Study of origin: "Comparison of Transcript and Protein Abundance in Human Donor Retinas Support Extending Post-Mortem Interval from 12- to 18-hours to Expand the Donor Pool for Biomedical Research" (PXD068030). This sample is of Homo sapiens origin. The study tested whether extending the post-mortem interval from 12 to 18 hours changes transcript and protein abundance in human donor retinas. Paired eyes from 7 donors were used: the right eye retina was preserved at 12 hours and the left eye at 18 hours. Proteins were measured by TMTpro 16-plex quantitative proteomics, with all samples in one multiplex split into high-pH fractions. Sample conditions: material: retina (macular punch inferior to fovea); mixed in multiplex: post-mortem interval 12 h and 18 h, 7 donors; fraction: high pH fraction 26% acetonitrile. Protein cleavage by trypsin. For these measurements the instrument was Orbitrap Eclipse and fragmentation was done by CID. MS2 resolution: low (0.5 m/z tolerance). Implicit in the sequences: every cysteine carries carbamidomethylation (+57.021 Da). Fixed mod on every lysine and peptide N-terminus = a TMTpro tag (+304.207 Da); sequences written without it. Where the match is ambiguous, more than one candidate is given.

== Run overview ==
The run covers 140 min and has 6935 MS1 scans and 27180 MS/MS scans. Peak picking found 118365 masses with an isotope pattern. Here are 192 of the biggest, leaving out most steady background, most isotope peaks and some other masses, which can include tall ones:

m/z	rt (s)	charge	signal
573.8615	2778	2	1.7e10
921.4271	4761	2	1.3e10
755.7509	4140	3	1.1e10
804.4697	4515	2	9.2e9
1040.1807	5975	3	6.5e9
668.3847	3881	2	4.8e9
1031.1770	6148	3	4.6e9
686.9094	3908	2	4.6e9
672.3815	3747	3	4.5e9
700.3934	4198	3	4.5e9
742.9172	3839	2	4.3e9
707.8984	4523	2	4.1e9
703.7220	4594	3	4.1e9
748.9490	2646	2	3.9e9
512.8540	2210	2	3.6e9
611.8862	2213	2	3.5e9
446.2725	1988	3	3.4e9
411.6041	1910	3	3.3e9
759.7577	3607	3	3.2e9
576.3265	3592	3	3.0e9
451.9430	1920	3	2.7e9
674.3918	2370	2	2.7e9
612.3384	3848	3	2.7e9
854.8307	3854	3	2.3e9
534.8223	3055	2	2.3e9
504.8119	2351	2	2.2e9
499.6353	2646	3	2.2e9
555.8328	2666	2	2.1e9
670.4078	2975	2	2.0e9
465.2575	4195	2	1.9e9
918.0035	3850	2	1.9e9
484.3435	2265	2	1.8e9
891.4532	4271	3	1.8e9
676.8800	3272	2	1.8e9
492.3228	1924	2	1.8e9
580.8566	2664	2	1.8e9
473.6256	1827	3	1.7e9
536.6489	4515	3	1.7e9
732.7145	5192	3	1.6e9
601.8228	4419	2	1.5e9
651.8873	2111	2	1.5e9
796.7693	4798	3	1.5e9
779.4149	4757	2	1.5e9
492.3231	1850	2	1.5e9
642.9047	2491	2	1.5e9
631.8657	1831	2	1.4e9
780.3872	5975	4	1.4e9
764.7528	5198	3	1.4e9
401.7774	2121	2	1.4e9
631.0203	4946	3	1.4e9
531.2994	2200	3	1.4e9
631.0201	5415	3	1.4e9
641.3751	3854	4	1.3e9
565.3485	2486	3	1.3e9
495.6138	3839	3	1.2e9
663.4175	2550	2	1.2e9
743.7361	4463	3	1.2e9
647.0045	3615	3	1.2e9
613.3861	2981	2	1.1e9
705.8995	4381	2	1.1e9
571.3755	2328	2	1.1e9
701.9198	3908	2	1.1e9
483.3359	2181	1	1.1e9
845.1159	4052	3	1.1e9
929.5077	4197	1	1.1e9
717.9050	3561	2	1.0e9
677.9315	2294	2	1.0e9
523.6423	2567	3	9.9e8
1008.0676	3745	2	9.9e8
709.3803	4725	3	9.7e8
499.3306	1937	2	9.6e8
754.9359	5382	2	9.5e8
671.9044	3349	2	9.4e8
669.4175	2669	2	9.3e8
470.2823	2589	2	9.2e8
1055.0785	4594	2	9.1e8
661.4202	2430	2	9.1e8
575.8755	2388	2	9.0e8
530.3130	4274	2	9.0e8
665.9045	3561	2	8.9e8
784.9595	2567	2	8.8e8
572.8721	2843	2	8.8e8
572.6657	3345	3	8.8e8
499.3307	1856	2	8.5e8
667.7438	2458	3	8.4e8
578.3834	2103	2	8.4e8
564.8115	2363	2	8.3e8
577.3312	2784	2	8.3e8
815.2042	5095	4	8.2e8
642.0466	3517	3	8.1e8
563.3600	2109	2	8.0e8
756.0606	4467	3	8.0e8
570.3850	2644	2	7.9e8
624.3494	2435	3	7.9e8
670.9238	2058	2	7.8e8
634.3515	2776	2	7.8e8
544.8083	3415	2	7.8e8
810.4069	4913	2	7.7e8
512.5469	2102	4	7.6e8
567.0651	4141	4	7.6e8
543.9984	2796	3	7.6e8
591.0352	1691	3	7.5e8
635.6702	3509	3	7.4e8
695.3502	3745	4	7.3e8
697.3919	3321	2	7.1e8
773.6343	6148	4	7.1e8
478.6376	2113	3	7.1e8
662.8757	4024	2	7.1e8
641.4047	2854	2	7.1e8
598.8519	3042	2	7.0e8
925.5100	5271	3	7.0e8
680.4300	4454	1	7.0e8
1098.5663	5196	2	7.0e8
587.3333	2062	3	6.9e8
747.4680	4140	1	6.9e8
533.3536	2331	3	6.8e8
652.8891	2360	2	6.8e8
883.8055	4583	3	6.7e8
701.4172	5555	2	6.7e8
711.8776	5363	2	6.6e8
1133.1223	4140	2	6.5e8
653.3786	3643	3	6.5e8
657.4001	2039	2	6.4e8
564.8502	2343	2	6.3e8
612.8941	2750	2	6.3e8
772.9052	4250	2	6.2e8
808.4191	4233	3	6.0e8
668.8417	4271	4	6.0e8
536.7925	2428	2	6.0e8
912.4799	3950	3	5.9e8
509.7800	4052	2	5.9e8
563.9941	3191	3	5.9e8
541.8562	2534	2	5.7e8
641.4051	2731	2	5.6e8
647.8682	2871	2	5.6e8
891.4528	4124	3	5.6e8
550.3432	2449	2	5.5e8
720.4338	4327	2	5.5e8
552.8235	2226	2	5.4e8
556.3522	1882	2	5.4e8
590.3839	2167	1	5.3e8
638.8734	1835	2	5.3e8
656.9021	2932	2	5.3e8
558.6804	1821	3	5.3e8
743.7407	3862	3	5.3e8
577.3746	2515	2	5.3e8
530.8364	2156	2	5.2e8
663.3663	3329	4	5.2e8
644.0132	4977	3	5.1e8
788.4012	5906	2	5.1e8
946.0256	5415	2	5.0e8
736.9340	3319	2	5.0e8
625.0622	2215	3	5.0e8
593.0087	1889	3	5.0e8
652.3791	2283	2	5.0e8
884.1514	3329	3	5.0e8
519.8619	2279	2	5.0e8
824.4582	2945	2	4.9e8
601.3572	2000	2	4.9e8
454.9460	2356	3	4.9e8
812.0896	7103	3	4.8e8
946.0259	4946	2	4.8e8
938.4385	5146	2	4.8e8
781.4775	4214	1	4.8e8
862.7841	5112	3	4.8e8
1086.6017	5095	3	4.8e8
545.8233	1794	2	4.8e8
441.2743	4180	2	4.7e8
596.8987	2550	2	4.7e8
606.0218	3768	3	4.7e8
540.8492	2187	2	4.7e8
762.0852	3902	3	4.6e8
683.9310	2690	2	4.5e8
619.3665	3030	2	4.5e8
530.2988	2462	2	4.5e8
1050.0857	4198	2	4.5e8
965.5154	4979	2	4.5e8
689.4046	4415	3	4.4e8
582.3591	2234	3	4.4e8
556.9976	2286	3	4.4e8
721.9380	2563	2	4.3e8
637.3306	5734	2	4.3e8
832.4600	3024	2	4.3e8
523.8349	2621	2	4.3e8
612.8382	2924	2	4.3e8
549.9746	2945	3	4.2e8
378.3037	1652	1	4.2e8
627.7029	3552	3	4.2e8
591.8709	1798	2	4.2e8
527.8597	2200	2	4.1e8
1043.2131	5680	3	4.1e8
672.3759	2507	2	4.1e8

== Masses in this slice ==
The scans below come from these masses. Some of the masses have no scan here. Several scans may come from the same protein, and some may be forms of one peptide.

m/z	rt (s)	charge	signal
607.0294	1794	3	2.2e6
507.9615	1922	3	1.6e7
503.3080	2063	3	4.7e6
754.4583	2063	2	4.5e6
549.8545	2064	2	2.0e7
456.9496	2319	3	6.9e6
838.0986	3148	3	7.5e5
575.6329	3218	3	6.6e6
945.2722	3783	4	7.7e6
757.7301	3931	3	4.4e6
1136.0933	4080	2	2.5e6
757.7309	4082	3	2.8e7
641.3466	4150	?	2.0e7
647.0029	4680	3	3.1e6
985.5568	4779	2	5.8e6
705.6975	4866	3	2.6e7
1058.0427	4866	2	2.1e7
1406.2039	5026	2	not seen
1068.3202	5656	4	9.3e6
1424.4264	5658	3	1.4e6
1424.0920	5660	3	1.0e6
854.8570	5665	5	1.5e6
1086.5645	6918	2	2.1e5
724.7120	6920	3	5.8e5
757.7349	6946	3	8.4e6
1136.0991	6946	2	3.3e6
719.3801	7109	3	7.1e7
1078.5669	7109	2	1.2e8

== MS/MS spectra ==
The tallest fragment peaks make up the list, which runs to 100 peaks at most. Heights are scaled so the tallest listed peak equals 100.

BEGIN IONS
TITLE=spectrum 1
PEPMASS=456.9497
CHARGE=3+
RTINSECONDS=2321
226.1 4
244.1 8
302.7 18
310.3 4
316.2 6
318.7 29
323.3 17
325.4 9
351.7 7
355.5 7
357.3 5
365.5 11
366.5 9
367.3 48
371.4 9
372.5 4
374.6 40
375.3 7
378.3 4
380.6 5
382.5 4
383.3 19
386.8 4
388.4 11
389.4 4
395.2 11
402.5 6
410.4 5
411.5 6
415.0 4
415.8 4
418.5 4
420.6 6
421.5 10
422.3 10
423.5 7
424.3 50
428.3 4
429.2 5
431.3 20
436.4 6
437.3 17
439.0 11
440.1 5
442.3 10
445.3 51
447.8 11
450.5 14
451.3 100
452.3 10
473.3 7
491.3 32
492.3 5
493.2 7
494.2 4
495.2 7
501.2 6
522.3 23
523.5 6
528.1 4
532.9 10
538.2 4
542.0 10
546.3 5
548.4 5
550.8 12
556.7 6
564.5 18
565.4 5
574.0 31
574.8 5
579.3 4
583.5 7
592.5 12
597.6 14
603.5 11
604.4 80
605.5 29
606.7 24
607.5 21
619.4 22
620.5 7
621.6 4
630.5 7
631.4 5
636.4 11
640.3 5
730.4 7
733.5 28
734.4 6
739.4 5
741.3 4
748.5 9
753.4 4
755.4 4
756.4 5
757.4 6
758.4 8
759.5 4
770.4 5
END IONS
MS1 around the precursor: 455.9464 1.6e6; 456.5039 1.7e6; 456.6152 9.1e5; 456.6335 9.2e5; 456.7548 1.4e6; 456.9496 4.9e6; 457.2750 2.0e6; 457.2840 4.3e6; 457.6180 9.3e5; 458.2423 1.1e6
Proposed peptides:
* SVIENAK, very likely
Peak assignments: 451.3 is y1 | 604.4 is b3 | 424.3 is b5^2 | 367.3 is b4^2 | 491.3 is b2 | 605.5 is b3 13C | 318.7 is y3^2 | 733.5 is b4 | 522.3 is y2 | 619.4 is y3-NH3 | 383.3 is y4^2 | 636.4 is y3 | 452.3 is y1 13C | 748.5 is y4-NH3 | 473.3 is b2-H2O | 620.5 is y3-NH3 13C | 523.5 is y2 13C | 734.4 is b4 13C | 492.3 is b2 13C

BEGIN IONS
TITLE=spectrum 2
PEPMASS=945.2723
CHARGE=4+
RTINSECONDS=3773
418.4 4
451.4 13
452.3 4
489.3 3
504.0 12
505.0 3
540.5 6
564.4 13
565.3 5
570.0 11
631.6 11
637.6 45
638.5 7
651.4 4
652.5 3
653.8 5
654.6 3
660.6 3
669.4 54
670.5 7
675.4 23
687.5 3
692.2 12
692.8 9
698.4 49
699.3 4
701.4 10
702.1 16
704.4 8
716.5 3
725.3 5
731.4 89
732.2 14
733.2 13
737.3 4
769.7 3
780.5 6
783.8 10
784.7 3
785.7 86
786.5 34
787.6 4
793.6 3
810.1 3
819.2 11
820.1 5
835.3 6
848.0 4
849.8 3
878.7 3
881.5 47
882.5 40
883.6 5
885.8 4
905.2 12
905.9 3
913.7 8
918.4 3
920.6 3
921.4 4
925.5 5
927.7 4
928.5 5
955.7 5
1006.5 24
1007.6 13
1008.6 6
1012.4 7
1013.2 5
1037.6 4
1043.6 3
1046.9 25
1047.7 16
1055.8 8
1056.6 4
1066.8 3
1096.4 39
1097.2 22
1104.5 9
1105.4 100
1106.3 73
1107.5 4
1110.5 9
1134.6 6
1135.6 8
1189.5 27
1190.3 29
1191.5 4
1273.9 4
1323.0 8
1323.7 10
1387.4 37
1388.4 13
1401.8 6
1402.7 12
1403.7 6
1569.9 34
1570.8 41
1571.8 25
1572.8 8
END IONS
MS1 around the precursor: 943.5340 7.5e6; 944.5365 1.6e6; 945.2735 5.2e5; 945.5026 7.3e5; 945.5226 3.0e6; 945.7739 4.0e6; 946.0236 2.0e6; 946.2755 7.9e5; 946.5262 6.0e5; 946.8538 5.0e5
Proposed peptides:
* QKGDTPASATAGDTLSVPAPAVQPEESLK, near certain
Peak assignments: 1105.4 is b17^2 | 785.7 is y12^2 | 1570.8 is y12 13C | 1096.4 is b17-H2O^2 | 1569.9 is y12 | 1189.5 is b19^2 | 1006.5 is y6 | 451.4 is y1 | 1007.6 is y6 13C | 564.4 is y2 | 504.0 is y6^2 | 905.2 is b13^2 | 819.2 is b11^2 | 570.0 is b5^2 | 783.8 is b10^2 | 701.4 is y10^2 | 1134.6 is y7 | 780.5 is y4 | 1401.8 is y10 | 565.3 is y2 13C | 955.7 is b14^2 | 651.4 is y3 | 1037.6 is b4 | 452.3 is y1 13C | 878.7 is y14^2

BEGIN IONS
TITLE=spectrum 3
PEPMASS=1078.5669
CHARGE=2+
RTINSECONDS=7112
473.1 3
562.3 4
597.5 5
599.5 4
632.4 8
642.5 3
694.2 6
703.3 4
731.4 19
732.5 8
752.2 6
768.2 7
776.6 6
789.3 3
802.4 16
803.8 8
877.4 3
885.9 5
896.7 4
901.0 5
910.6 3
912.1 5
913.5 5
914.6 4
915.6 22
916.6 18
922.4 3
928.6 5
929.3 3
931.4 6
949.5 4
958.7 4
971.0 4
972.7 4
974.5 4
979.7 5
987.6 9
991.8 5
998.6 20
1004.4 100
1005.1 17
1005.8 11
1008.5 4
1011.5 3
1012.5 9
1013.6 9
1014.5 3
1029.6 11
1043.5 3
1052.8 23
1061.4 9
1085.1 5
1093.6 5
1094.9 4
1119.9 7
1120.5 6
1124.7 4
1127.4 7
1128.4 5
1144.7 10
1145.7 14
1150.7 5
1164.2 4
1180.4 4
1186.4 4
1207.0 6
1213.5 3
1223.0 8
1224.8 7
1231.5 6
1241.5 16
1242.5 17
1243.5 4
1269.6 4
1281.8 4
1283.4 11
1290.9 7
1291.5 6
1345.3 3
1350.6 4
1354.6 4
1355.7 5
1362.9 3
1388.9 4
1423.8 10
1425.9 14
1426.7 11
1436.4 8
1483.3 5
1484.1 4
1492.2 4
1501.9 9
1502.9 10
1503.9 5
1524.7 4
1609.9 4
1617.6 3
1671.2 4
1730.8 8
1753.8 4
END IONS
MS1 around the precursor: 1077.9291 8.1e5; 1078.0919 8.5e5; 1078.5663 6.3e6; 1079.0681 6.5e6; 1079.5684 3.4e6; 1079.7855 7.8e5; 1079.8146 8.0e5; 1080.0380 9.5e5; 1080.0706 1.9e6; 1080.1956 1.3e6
Proposed peptides:
* VDIVAINDPFIDLNYM, near certain
Peak assignments: 915.6 is b6 | 731.4 is b4 | 1241.5 is y10 | 802.4 is b5 | 1425.9 is y12 | 1029.6 is b7 | 1426.7 is y12 13C | 1144.7 is b8 | 1502.9 is b11 13C | 1501.9 is b11 | 1012.5 is y8 | 632.4 is b3 | 732.5 is b4 13C | 1127.4 is y9 | 1128.4 is y9 13C | 1524.7 is y13 | 1354.6 is y11 | 1388.9 is b10 | 1011.5 is b7-H2O

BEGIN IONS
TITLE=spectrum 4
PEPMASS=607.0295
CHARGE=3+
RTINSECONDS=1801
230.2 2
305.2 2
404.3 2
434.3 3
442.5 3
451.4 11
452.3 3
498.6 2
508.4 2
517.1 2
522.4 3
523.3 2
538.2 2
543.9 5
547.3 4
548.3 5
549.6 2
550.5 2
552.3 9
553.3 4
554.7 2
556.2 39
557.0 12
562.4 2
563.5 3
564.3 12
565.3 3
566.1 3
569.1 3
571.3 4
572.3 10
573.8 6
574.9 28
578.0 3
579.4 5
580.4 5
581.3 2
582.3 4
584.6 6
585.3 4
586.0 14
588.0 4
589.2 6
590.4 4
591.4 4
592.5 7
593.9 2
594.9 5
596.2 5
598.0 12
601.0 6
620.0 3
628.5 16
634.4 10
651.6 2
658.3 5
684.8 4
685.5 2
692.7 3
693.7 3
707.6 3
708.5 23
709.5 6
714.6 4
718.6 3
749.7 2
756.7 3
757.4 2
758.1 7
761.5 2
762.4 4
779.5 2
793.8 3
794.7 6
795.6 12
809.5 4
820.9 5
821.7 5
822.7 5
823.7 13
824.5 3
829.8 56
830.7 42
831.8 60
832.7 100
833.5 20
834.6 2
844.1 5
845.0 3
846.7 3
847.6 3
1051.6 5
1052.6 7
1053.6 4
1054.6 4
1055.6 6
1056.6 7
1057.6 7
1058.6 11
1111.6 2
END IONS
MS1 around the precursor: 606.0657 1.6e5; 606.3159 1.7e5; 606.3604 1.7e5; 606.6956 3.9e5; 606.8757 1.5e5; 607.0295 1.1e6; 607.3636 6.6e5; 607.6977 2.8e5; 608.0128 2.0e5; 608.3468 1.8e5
Proposed peptides:
* SGN[Deamidated]KDGVTK, near certain
Peak assignments: 556.2 is b5^2 | 708.5 is y4 | 628.5 is y6^2 | 823.7 is y5 | 564.3 is b3 | 451.4 is y1 | 634.4 is b7^2 or y3-NH3 | 552.3 is y2 | 709.5 is y4 13C | 553.3 is y2 13C | 452.3 is y1 13C | 565.3 is b3 13C | 824.5 is y5 13C | 651.6 is y3 | 1111.6 is b5

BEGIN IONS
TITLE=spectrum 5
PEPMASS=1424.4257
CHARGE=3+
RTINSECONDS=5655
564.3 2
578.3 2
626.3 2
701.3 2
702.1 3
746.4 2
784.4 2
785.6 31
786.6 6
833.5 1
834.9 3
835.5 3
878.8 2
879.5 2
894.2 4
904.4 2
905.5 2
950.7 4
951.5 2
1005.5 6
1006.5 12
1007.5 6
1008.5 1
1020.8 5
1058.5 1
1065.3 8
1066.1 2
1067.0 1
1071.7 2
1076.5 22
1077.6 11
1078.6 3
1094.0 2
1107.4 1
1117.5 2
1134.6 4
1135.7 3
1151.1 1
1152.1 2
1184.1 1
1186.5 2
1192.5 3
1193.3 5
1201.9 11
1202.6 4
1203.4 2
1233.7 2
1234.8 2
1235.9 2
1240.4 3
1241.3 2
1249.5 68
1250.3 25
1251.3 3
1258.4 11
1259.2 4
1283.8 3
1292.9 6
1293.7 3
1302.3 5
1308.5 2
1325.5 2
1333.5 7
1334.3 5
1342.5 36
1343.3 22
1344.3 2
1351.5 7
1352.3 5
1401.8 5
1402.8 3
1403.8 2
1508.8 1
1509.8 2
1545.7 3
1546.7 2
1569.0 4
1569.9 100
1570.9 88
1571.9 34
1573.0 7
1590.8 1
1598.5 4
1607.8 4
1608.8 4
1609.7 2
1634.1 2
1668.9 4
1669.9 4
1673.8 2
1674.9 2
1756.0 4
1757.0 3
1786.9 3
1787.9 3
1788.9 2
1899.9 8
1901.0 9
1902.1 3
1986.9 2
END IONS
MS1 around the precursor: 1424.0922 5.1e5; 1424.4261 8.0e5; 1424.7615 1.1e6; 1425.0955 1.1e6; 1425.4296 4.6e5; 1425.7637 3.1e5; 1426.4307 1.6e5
Proposed peptides:
* GDTPASATAPTEAAQIISAAGDTLSVPAPAVQPEESLK as its M+1 isotope, near certain
Peak assignments: 1569.9 is y12 | 1570.9 is y12 13C | 1249.5 is b24-H2O^2 | 1342.5 is b26-H2O^2 | 785.6 is y12^2 | 1076.5 is b9 | 1006.5 is y6 | 1201.9 is b23^2 | 1077.6 is b9 13C | 1258.4 is b24^2 | 1901.0 is b17 13C | 1899.9 is b17 | 1005.5 is b8 | 1007.5 is y6 13C | 1401.8 is y10 | 1569.0 is b31^2 | 1668.9 is y13 | 1669.9 is y13 13C | 1756.0 is y14 | 1134.6 is y7 | 1757.0 is y14 13C | 1402.8 is y10 13C | 1786.9 is b16 | 1545.7 is b14 | 1787.9 is b16 13C | 701.3 is y10^2 | 904.4 is b7 | 1546.7 is b14 13C | 1673.8 is b15 | 905.5 is b7 13C | 746.4 is b5 | 1674.9 is b15 13C | 833.5 is b6

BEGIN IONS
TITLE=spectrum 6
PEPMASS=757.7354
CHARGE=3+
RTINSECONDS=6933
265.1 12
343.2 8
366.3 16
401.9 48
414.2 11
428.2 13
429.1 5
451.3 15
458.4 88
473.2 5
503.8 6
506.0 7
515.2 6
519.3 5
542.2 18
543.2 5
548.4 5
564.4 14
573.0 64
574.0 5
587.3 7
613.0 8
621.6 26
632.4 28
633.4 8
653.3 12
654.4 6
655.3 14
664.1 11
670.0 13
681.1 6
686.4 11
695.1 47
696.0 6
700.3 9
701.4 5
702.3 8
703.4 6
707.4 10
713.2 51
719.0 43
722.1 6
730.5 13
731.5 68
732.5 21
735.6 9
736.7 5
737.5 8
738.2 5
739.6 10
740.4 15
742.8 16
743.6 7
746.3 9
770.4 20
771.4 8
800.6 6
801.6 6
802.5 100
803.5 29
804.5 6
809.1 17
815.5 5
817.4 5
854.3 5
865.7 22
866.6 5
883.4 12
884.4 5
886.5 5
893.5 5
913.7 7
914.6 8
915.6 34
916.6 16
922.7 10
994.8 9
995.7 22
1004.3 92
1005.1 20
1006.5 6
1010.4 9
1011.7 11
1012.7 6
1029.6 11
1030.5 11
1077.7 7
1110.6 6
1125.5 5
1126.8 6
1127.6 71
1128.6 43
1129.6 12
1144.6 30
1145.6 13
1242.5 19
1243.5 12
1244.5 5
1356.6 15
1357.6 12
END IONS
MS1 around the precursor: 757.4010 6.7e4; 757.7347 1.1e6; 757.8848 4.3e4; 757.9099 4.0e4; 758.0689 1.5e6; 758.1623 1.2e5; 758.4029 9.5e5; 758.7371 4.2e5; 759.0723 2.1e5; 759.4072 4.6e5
Against scan 3, this peptide measures about 115.07 Da heavier. Shared peaks include that scan's b3, b4, b5, b6, b7 and b8. Shifted by that mass: scan 3's y8 to 1127.6 (y9 here), y9 to 1242.5 (y10 here), y10 to 1356.6 (y11 here).
Proposed peptides:
* VDIVAINDPFIDLNYM[Oxidation]V, near certain
Peak assignments: 802.5 is b5 | 1004.3 is b15^2 | 458.4 is b6^2 | 1127.6 is y9 | 731.5 is b4 | 573.0 is b8^2 | 401.9 is b5^2 | 695.1 is b10^2 | 1128.6 is y9 13C | 915.6 is b6 | 1144.6 is b8 | 803.5 is b5 13C | 632.4 is b3 | 621.6 is b9^2 | 865.7 is b13^2 | 732.5 is b4 13C | 770.4 is y6 | 1242.5 is y10 | 542.2 is y4 | 809.1 is b12^2 | 916.6 is b6 13C | 1356.6 is y11 | 655.3 is y5 | 428.2 is y3 | 1145.6 is b8 13C | 1243.5 is y10 13C | 265.1 is y2 | 883.4 is y7 | 1357.6 is y11 13C | 1030.5 is y8 | 1029.6 is b7 | 1011.7 is b7-H2O | 922.7 is b14^2 | 633.4 is b3 13C | 771.4 is y6 13C | 913.7 is b14-H2O^2 | 1077.7 is b16^2 | 1110.6 is y9-NH3 | 884.4 is y7 13C | 519.3 is b2 | 543.2 is y4 13C | 429.1 is y3 13C

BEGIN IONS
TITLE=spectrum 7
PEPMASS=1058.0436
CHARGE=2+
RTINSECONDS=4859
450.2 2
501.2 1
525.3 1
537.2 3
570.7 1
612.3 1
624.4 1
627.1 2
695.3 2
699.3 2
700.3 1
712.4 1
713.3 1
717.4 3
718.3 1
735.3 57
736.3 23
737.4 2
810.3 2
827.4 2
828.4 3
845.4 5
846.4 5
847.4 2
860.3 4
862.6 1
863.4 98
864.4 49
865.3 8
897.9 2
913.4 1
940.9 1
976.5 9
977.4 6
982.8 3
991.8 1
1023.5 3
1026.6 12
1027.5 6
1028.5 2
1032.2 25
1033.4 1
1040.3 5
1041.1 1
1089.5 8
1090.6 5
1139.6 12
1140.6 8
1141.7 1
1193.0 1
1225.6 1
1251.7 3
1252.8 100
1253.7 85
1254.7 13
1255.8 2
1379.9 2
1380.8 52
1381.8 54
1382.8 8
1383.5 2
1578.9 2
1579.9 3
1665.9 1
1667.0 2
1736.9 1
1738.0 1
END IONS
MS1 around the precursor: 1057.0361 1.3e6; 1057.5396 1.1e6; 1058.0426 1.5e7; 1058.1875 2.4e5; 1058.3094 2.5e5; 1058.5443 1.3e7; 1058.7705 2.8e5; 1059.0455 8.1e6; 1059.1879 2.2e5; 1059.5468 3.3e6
Proposed peptides:
* ATFSDSLLIQPTSAGSTD, near certain
Peak assignments: 1252.8 is b9 | 863.4 is y9 | 1253.7 is b9 13C | 735.3 is y8 | 1381.8 is b10 13C | 1380.8 is b10 | 864.4 is y9 13C | 736.3 is y8 13C | 1026.6 is b7 | 1139.6 is b8 | 976.5 is y10 | 1089.5 is y11 | 1140.6 is b8 13C | 1027.5 is b7 13C | 977.4 is y10 13C | 1090.6 is y11 13C | 846.4 is y9-NH3 | 845.4 is y9-H2O | 717.4 is y8-H2O | 537.2 is y6 | 1579.9 is b12 13C | 1578.9 is b12 | 847.4 is y9-NH3 13C | 450.2 is y5 | 1665.9 is b13 | 718.3 is y8-H2O 13C

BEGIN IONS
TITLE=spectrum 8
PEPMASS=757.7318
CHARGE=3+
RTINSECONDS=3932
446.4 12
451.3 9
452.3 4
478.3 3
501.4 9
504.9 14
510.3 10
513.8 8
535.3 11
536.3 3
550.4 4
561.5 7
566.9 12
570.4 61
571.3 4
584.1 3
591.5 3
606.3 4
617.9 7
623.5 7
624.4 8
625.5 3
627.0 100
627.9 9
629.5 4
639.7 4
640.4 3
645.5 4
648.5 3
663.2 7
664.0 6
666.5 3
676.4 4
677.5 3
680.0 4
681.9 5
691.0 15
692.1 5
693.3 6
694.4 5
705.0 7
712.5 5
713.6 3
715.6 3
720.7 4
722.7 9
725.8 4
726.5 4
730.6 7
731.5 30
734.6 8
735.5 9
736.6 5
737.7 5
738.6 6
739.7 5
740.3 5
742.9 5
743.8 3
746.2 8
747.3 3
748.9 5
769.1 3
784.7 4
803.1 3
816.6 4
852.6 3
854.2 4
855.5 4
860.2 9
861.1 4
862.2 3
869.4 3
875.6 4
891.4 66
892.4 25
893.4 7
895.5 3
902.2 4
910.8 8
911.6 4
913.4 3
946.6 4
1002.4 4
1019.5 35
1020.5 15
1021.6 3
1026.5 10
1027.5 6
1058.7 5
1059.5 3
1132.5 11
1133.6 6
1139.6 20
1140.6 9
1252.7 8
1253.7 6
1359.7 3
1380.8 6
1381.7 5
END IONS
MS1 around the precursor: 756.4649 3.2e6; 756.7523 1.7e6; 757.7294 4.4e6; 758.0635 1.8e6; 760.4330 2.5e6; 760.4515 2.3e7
Compared with scan 7, this peptide measures about 156.10 Da heavier. The peaks in common include scan 7's b7, b8, b9 and b10. Shifted by that mass: that scan's y6 to 693.3 (y7 here), y8 to 891.4 (y9 here), y9 to 1019.5 (y10 here), y10 to 1132.5 (y11 here).
Proposed peptides:
* ATFSDSLLIQPTSAGSTDR, near certain
Peak assignments: 627.0 is b9^2 | 891.4 is y9 | 570.4 is b8^2 | 1019.5 is y10 | 892.4 is y9 13C | 1139.6 is b8 | 691.0 is b10^2 | 1020.5 is y10 13C | 446.4 is y9^2 | 566.9 is y11^2 | 535.3 is y5 | 1132.5 is y11 | 510.3 is y10^2 | 1026.5 is b7 | 1140.6 is b8 13C | 501.4 is y10-H2O^2 | 860.2 is b14-H2O^2 | 513.8 is b7^2 | 1252.7 is b9 | 624.4 is b3 | 1380.8 is b10 | 1133.6 is y11 13C | 693.3 is y7 | 1253.7 is b9 13C | 1027.5 is b7 13C | 1381.7 is b10 13C | 536.3 is y5 13C | 625.5 is b3 13C | 895.5 is b6-H2O | 913.4 is b6 | 478.3 is y4

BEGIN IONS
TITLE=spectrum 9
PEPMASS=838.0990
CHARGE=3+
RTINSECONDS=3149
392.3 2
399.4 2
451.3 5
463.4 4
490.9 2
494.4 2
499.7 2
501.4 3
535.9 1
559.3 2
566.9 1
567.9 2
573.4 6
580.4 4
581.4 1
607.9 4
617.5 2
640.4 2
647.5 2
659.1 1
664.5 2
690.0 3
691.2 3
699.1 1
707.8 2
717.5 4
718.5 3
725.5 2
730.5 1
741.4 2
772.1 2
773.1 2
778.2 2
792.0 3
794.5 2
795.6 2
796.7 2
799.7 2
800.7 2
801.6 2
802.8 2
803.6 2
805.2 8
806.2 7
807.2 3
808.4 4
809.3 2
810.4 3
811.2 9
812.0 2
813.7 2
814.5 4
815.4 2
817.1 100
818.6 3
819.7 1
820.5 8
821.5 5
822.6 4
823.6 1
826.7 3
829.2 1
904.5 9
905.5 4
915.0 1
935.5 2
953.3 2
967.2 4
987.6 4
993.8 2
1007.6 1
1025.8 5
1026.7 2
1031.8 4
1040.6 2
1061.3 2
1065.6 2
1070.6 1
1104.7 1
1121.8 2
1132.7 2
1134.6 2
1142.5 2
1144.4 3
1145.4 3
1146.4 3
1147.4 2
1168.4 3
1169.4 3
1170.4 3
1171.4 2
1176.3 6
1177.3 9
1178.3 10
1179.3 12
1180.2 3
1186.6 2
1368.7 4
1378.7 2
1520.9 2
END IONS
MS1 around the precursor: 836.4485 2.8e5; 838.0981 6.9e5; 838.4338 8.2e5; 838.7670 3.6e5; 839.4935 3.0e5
Proposed peptides:
* SAPSADAPMFVM[Oxidation]GVNHEK, near certain
Peak assignments: 904.5 is b7 | 805.2 is y11^2 | 1025.8 is y16^2 | 451.3 is y1 | 580.4 is y2 | 814.5 is y4-NH3 | 463.4 is b2 | 987.6 is y6 | 967.2 is b16^2 | 905.5 is b7 13C | 717.5 is y3 | 690.0 is b11^2 | 792.0 is b13^2 | 1134.6 is y7 | 1132.7 is b9 | 640.4 is b10^2 | 815.4 is y4-NH3 13C | 581.4 is y2 13C

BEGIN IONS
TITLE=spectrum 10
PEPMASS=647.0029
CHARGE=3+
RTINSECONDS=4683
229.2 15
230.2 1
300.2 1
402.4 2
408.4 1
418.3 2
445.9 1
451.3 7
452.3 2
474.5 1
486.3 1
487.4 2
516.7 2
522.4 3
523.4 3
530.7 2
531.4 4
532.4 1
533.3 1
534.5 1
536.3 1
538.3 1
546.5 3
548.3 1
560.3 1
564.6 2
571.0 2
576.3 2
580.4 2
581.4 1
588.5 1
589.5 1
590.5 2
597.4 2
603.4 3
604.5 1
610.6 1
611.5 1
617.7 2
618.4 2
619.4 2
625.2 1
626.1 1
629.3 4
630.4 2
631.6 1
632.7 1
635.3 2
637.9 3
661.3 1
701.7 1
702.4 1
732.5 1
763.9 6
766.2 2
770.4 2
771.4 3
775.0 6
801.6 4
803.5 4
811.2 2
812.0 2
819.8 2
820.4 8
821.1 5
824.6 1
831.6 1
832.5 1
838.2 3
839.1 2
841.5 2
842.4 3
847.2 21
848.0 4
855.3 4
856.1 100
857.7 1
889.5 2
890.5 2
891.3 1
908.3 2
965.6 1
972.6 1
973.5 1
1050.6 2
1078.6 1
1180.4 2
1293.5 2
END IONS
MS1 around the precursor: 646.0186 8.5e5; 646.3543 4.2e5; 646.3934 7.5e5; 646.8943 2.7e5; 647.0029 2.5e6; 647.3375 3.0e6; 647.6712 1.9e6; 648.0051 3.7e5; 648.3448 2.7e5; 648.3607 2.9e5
Proposed peptides:
* IISNASCTTNCLAPL, very likely
Peak assignments: 856.1 is b13^2 | 847.2 is b13-H2O^2 | 229.2 is y2 | 820.4 is b12^2 | 763.9 is b11^2 | 531.4 is b2 | 803.5 is b5 | 771.4 is y7-NH3 | 418.3 is b1 | 770.4 is y7-H2O | 576.3 is b8^2 | 532.4 is b2 13C

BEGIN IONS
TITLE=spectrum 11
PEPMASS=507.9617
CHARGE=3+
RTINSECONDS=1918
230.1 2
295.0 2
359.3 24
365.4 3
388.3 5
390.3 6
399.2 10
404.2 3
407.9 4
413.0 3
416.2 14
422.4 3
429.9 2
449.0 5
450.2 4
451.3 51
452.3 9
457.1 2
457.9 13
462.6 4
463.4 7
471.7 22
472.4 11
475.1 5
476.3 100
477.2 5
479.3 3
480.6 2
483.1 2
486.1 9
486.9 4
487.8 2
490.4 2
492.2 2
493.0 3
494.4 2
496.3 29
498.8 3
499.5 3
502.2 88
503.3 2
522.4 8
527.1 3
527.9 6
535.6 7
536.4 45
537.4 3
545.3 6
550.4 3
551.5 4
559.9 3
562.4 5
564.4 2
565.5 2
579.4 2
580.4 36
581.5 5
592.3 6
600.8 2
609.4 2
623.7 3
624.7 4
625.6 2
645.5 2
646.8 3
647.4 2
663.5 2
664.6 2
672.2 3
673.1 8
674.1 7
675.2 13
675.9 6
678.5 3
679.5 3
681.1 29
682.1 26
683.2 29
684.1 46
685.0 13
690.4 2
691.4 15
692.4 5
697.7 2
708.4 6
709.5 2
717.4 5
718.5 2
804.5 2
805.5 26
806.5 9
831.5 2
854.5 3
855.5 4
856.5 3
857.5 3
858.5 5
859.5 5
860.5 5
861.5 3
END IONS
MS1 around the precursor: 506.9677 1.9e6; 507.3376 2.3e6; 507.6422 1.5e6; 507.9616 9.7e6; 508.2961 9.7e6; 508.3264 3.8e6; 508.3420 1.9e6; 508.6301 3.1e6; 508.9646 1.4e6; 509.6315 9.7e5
Against scan 9, this peptide measures about 990.41 Da lighter. Shared peaks include that scan's y1, y2 and y3. Shifted by that mass, divided by the ion's charge: scan 9's b16^2 to 471.7 (b6^2 here).
Proposed peptides:
* VMGVNHEK, near certain
Peak assignments: 502.2 is precursor-H2O^3 | 451.3 is y1 | 536.4 is b7^2 | 580.4 is y2 | 805.5 is b5 | 359.3 is y3^2 | 471.7 is b6^2 | 691.4 is b4 | 416.2 is y4^2 | 452.3 is y1 13C | 806.5 is b5 13C | 592.3 is b3 | 581.5 is y2 13C | 717.4 is y3 | 692.4 is b4 13C | 404.2 is b1 | 831.5 is y4 | 718.5 is y3 13C

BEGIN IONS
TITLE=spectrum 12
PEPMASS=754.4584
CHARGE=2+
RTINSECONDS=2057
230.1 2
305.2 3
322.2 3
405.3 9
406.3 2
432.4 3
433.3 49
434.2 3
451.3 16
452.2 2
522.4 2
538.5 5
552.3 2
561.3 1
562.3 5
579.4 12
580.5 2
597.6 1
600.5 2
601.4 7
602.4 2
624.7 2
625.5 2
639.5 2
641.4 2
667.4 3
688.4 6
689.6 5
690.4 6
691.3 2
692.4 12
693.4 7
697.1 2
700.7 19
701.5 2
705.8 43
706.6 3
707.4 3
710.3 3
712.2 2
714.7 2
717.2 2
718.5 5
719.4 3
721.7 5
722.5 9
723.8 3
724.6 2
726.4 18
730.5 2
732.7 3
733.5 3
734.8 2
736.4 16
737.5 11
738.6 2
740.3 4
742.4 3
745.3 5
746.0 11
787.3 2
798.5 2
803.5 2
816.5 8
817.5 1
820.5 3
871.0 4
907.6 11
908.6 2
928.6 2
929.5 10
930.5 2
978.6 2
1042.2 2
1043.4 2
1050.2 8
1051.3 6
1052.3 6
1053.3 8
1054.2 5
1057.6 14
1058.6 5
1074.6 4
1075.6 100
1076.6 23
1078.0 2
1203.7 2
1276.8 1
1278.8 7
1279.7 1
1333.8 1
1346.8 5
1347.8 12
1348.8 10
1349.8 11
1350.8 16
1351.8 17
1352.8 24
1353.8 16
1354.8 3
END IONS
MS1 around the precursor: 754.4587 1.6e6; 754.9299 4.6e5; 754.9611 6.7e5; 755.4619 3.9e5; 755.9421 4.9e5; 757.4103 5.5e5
Proposed peptides:
* QPASQLQK, near certain
Peak assignments: 1075.6 is y7 | 433.3 is b1 | 1076.6 is y7 13C | 451.3 is y1 | 1057.6 is b7 | 692.4 is y3 | 579.4 is y2 | 907.6 is y5 | 929.5 is b6 | 405.3 is a1 | 816.5 is b5 | 601.4 is b3 | 693.4 is y3 13C | 688.4 is b4 | 538.5 is y7^2 | 562.3 is y2-NH3 | 820.5 is y4 | 434.2 is b1 13C | 602.4 is b3 13C | 803.5 is y4-NH3 | 978.6 is y6 | 930.5 is b6 13C | 798.5 is b5-H2O | 580.5 is y2 13C | 908.6 is y5 13C | 452.2 is y1 13C | 817.5 is b5 13C

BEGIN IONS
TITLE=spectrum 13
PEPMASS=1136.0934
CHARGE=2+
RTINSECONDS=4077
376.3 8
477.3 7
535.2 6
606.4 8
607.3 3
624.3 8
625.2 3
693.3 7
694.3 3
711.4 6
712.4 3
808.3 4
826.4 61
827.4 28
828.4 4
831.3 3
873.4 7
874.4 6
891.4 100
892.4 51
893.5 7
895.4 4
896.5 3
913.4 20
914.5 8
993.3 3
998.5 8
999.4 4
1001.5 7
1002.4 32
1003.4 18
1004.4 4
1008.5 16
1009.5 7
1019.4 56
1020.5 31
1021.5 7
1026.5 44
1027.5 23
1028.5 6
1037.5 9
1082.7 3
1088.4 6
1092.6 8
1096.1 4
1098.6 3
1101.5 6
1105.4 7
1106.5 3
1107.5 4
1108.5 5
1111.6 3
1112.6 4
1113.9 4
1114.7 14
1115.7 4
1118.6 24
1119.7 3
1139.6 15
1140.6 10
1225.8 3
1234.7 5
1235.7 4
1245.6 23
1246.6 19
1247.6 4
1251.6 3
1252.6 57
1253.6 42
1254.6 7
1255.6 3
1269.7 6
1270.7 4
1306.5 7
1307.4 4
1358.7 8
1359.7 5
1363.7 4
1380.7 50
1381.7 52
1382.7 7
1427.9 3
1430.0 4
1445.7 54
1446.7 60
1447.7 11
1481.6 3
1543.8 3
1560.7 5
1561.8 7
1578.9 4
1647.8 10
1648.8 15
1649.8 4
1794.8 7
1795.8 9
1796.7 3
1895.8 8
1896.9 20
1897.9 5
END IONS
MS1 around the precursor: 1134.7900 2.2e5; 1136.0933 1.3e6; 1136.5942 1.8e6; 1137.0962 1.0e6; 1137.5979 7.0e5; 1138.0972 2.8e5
Same neutral mass as scan 8, in a different charge state, but 2 min later. The peaks in common include that scan's b6, b7, b8, b9, b10, y5, y9 and y10.
Proposed peptides:
* ATFSDSLLIQPTSAGSTDR, near certain
Peak assignments: 891.4 is y9 | 826.4 is b5 | 1446.7 is y14 13C | 1252.6 is b9 | 1019.4 is y10 | 1445.7 is y14 | 1381.7 is b10 13C | 892.4 is y9 13C | 1380.7 is b10 | 1026.5 is b7 | 1253.6 is b9 13C | 1002.4 is y10-NH3 | 1020.5 is y10 13C | 827.4 is b5 13C | 1027.5 is b7 13C | 1245.6 is y12 | 913.4 is b6 | 1246.6 is y12 13C | 1003.4 is y10-NH3 13C | 1008.5 is b7-H2O | 1139.6 is b8 | 1648.8 is b13-NH3 | 1140.6 is b8 13C | 1647.8 is y16 | 1795.8 is y17 13C | 606.4 is b3-H2O or y6 | 998.5 is a7 | 1358.7 is y13 | 1895.8 is y18 | 376.3 is b1 | 624.3 is b3 | 914.5 is b6 13C | 1561.8 is b12-NH3 | 873.4 is y9-H2O | 477.3 is b2 | 1001.5 is y10-H2O | 1794.8 is y17 | 535.2 is y5 | 711.4 is b4 | 1234.7 is b9-H2O | 1359.7 is y13 13C | 1649.8 is b13-NH3 13C | 1578.9 is b12 | 1363.7 is b10-NH3 | 895.4 is b6-H2O | 808.3 is b5-H2O | 1235.7 is b9-H2O 13C | 712.4 is b4 13C | 625.2 is b3 13C | 1543.8 is y15-NH3 | 1111.6 is a8 | 896.5 is b6-H2O 13C

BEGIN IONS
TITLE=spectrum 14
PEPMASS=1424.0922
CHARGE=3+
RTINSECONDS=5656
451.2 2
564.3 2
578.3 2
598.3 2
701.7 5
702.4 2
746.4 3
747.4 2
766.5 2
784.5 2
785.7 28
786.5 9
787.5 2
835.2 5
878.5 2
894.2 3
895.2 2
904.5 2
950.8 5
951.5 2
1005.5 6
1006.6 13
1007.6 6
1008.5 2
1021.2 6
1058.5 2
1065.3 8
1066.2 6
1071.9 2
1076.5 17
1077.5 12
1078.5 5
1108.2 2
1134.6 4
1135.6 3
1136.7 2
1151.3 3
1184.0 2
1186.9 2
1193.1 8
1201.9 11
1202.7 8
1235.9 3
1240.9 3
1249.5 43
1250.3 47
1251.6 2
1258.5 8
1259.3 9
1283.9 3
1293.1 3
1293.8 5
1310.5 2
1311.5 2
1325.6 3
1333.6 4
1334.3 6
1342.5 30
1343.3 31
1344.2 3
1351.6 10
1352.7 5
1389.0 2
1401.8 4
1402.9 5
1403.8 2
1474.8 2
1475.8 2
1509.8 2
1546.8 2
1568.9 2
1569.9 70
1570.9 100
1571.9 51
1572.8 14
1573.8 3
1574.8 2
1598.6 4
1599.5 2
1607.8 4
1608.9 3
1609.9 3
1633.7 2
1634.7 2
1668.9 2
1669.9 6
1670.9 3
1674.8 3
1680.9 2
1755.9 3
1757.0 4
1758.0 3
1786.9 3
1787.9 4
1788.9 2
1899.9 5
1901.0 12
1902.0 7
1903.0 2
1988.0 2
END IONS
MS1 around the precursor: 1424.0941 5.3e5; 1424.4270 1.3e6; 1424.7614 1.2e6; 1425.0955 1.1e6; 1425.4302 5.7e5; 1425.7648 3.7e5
Proposed peptides:
* GDTPASATAPTEAAQIISAAGDTLSVPAPAVQPEESLK, very likely
Peak assignments: 1569.9 is y12 | 1249.5 is b24-H2O^2 | 1342.5 is b26-H2O^2 | 785.7 is y12^2 | 1076.5 is b9 | 1006.6 is y6 | 1077.5 is b9 13C | 1201.9 is b23^2 | 1351.6 is b26^2 | 1258.5 is b24^2 | 1065.3 is b20^2 | 1005.5 is b8 | 1007.6 is y6 13C | 1899.9 is b17 | 835.2 is y13^2 | 1134.6 is y7 | 1787.9 is b16 13C | 1401.8 is y10 | 1757.0 is y14 13C | 1786.9 is b16 | 1755.9 is y14 | 1135.6 is y7 13C | 1151.3 is b22^2 | 746.4 is b5 | 1058.5 is b9-H2O | 1568.9 is b31^2 | 904.5 is b7 | 578.3 is b3 | 1475.8 is b13 13C | 1474.8 is b13 | 747.4 is b5 13C

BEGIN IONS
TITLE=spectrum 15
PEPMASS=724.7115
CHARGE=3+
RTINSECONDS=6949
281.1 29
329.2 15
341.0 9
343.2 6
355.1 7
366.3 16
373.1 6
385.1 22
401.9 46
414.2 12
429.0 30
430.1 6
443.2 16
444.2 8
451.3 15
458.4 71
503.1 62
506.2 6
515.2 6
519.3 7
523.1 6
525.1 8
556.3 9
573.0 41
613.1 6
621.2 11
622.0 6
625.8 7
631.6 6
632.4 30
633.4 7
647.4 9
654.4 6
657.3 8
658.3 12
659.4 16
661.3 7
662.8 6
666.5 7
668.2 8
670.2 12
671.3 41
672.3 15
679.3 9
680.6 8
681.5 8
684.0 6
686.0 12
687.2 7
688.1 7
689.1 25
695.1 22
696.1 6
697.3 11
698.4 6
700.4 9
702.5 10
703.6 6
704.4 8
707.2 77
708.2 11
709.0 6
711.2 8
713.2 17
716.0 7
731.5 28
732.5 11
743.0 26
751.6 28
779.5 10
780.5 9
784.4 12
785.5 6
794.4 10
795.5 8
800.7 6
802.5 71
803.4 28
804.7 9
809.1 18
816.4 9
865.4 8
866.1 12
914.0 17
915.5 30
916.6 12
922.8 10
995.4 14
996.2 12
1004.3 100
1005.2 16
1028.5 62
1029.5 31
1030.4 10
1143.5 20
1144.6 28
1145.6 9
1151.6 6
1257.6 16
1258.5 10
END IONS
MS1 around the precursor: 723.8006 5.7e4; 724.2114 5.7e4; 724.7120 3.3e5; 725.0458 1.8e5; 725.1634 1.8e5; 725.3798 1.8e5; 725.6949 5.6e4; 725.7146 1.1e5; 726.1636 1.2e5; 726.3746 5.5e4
Compared with scan 3, the neutral mass is about 15.99 Da heavier. Recurring here: that scan's b3, b4, b5, b6 and b8. Shifted by that mass: scan 3's y8 to 1028.5, y9 to 1143.5, y10 to 1257.6.
Proposed peptides:
* VDIVAINDPFIDLNYM[Oxidation], near certain
Peak assignments: 1004.3 is b15^2 | 802.5 is b5 | 458.4 is b6^2 | 1028.5 is y8 | 401.9 is b5^2 | 671.3 is y5 | 573.0 is b8^2 | 1029.5 is y8 13C | 915.5 is b6 | 632.4 is b3 | 751.6 is b11^2 | 731.5 is b4 | 1144.6 is b8 | 803.4 is b5 13C | 695.1 is b10^2 | 1143.5 is y9 | 809.1 is b12^2 | 1257.6 is y10 | 443.2 is y3 | 329.2 is y2 | 672.3 is y5 13C | 784.4 is y6 | 916.6 is b6 13C | 732.5 is b4 13C | 922.8 is b14^2 | 1258.5 is y10 13C | 556.3 is y4 | 1145.6 is b8 13C | 865.4 is b13^2 | 519.3 is b2 | 633.4 is b3 13C | 785.5 is y6 13C

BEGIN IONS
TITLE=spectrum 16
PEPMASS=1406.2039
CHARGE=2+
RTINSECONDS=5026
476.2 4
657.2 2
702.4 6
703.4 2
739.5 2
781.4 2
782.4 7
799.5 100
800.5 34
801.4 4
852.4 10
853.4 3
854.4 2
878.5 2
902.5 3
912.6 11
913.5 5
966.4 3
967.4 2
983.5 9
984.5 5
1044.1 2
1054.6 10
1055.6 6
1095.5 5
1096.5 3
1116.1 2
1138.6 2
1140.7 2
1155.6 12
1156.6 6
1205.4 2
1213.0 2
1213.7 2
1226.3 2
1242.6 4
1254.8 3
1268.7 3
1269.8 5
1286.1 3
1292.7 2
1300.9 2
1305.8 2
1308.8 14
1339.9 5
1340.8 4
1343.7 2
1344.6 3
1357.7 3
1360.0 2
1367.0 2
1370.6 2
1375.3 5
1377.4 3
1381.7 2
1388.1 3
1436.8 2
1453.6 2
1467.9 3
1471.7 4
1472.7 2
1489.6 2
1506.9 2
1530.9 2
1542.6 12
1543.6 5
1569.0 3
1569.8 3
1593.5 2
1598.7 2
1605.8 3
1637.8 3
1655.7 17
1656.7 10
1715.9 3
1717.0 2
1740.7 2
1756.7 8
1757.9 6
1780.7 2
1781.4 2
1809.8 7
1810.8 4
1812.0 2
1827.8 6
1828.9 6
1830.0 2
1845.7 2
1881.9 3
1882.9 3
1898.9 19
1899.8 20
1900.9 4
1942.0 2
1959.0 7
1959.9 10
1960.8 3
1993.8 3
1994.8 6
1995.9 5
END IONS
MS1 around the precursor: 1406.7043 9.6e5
Proposed peptides:
* ANCSDNEFTQALTAAIPPESLTR as its M+1 isotope, near certain
Peak assignments: 799.5 is y7 | 800.5 is y7 13C | 1899.8 is b15 13C | 1898.9 is b15 | 1655.7 is b12 | 1542.6 is b11 | 1155.6 is y11 | 912.6 is y8 | 1959.9 is y18 13C | 1054.6 is y10 | 1656.7 is b12 13C | 852.4 is b5 | 983.5 is y9 | 1756.7 is b13 | 782.4 is y7-NH3 | 1959.0 is y18 | 1809.8 is b14-H2O | 1156.6 is y11 13C | 1055.6 is y10 13C | 1757.9 is b13 13C | 1827.8 is b14 | 702.4 is y6 | 1828.9 is b14 13C | 984.5 is y9 13C | 913.5 is y8 13C | 1543.6 is b11 13C | 1095.5 is b7 | 1339.9 is y13 | 1471.7 is b10 | 1340.8 is y13 13C | 1242.6 is b8 | 476.2 is y4 | 1268.7 is y12 | 1715.9 is y16 | 853.4 is b5 13C | 1096.5 is b7 13C | 1882.9 is b15-NH3 13C | 1993.8 is b16-H2O | 1467.9 is y14 | 1637.8 is b12-H2O | 966.4 is b6 | 1881.9 is b15-NH3 | 781.4 is y7-H2O | 1472.7 is b10 13C | 1717.0 is y16 13C | 1453.6 is b10-H2O | 1942.0 is y18-NH3 | 967.4 is b6 13C | 703.4 is y6 13C

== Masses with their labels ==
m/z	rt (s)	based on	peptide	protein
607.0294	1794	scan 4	SGN[Deamidated]KDGVTK	MAP2
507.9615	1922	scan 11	VMGVNHEK	GAPDH
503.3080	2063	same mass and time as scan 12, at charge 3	QPASQLQK	IMMT
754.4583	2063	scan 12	QPASQLQK	IMMT
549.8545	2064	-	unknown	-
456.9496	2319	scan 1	SVIENAK	IMMT (or a close relative)
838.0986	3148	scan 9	SAPSADAPMFVM[Oxidation]GVNHEK	GAPDH
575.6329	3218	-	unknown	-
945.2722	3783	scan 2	QKGDTPASATAGDTLSVPAPAVQPEESLK	a variant or close relative of IMMT
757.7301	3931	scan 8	ATFSDSLLIQPTSAGSTDR	MAP2
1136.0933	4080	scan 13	ATFSDSLLIQPTSAGSTDR	MAP2
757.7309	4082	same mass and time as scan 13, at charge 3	ATFSDSLLIQPTSAGSTDR	MAP2
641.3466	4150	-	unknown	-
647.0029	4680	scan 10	IISNASCTTNCLAPL	GAPDH
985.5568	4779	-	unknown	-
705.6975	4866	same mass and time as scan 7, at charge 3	ATFSDSLLIQPTSAGSTD	MAP2
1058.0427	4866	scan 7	ATFSDSLLIQPTSAGSTD	MAP2
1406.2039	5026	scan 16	ANCSDNEFTQALTAAIPPESLTR as its M+1 isotope	IMMT
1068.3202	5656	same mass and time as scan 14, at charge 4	GDTPASATAPTEAAQIISAAGDTLSVPAPAVQPEESLK	IMMT
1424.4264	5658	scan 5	GDTPASATAPTEAAQIISAAGDTLSVPAPAVQPEESLK as its M+1 isotope	IMMT
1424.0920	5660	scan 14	GDTPASATAPTEAAQIISAAGDTLSVPAPAVQPEESLK	IMMT
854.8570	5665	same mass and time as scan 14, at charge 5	GDTPASATAPTEAAQIISAAGDTLSVPAPAVQPEESLK	IMMT
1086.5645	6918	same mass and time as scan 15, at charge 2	VDIVAINDPFIDLNYM[Oxidation]	GAPDH
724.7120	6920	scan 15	VDIVAINDPFIDLNYM[Oxidation]	GAPDH
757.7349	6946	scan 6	VDIVAINDPFIDLNYM[Oxidation]V	GAPDH
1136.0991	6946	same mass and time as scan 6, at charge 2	VDIVAINDPFIDLNYM[Oxidation]V	GAPDH
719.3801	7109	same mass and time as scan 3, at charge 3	VDIVAINDPFIDLNYM	GAPDH
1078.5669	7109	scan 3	VDIVAINDPFIDLNYM	GAPDH

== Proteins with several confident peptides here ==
- Scans 1, 2, 5, 12, 14 and 16: 5 peptides of MICOS complex subunit MIC60 (IMMT, Q16891) or of its close relatives.
- Scans 3, 6, 9, 10, 11 and 15: 5 peptides of Glyceraldehyde-3-phosphate dehydrogenase (GAPDH, P04406). These scans cover residues 28-44, 122-139 and 146-160 of its 335 residues.
- Scans 4, 7, 8 and 13: 3 peptides of Isoform 4 of Microtubule-associated protein 2 (MAP2, P11137-4). These scans cover residues 202-220 and 226-234 of its 559 residues.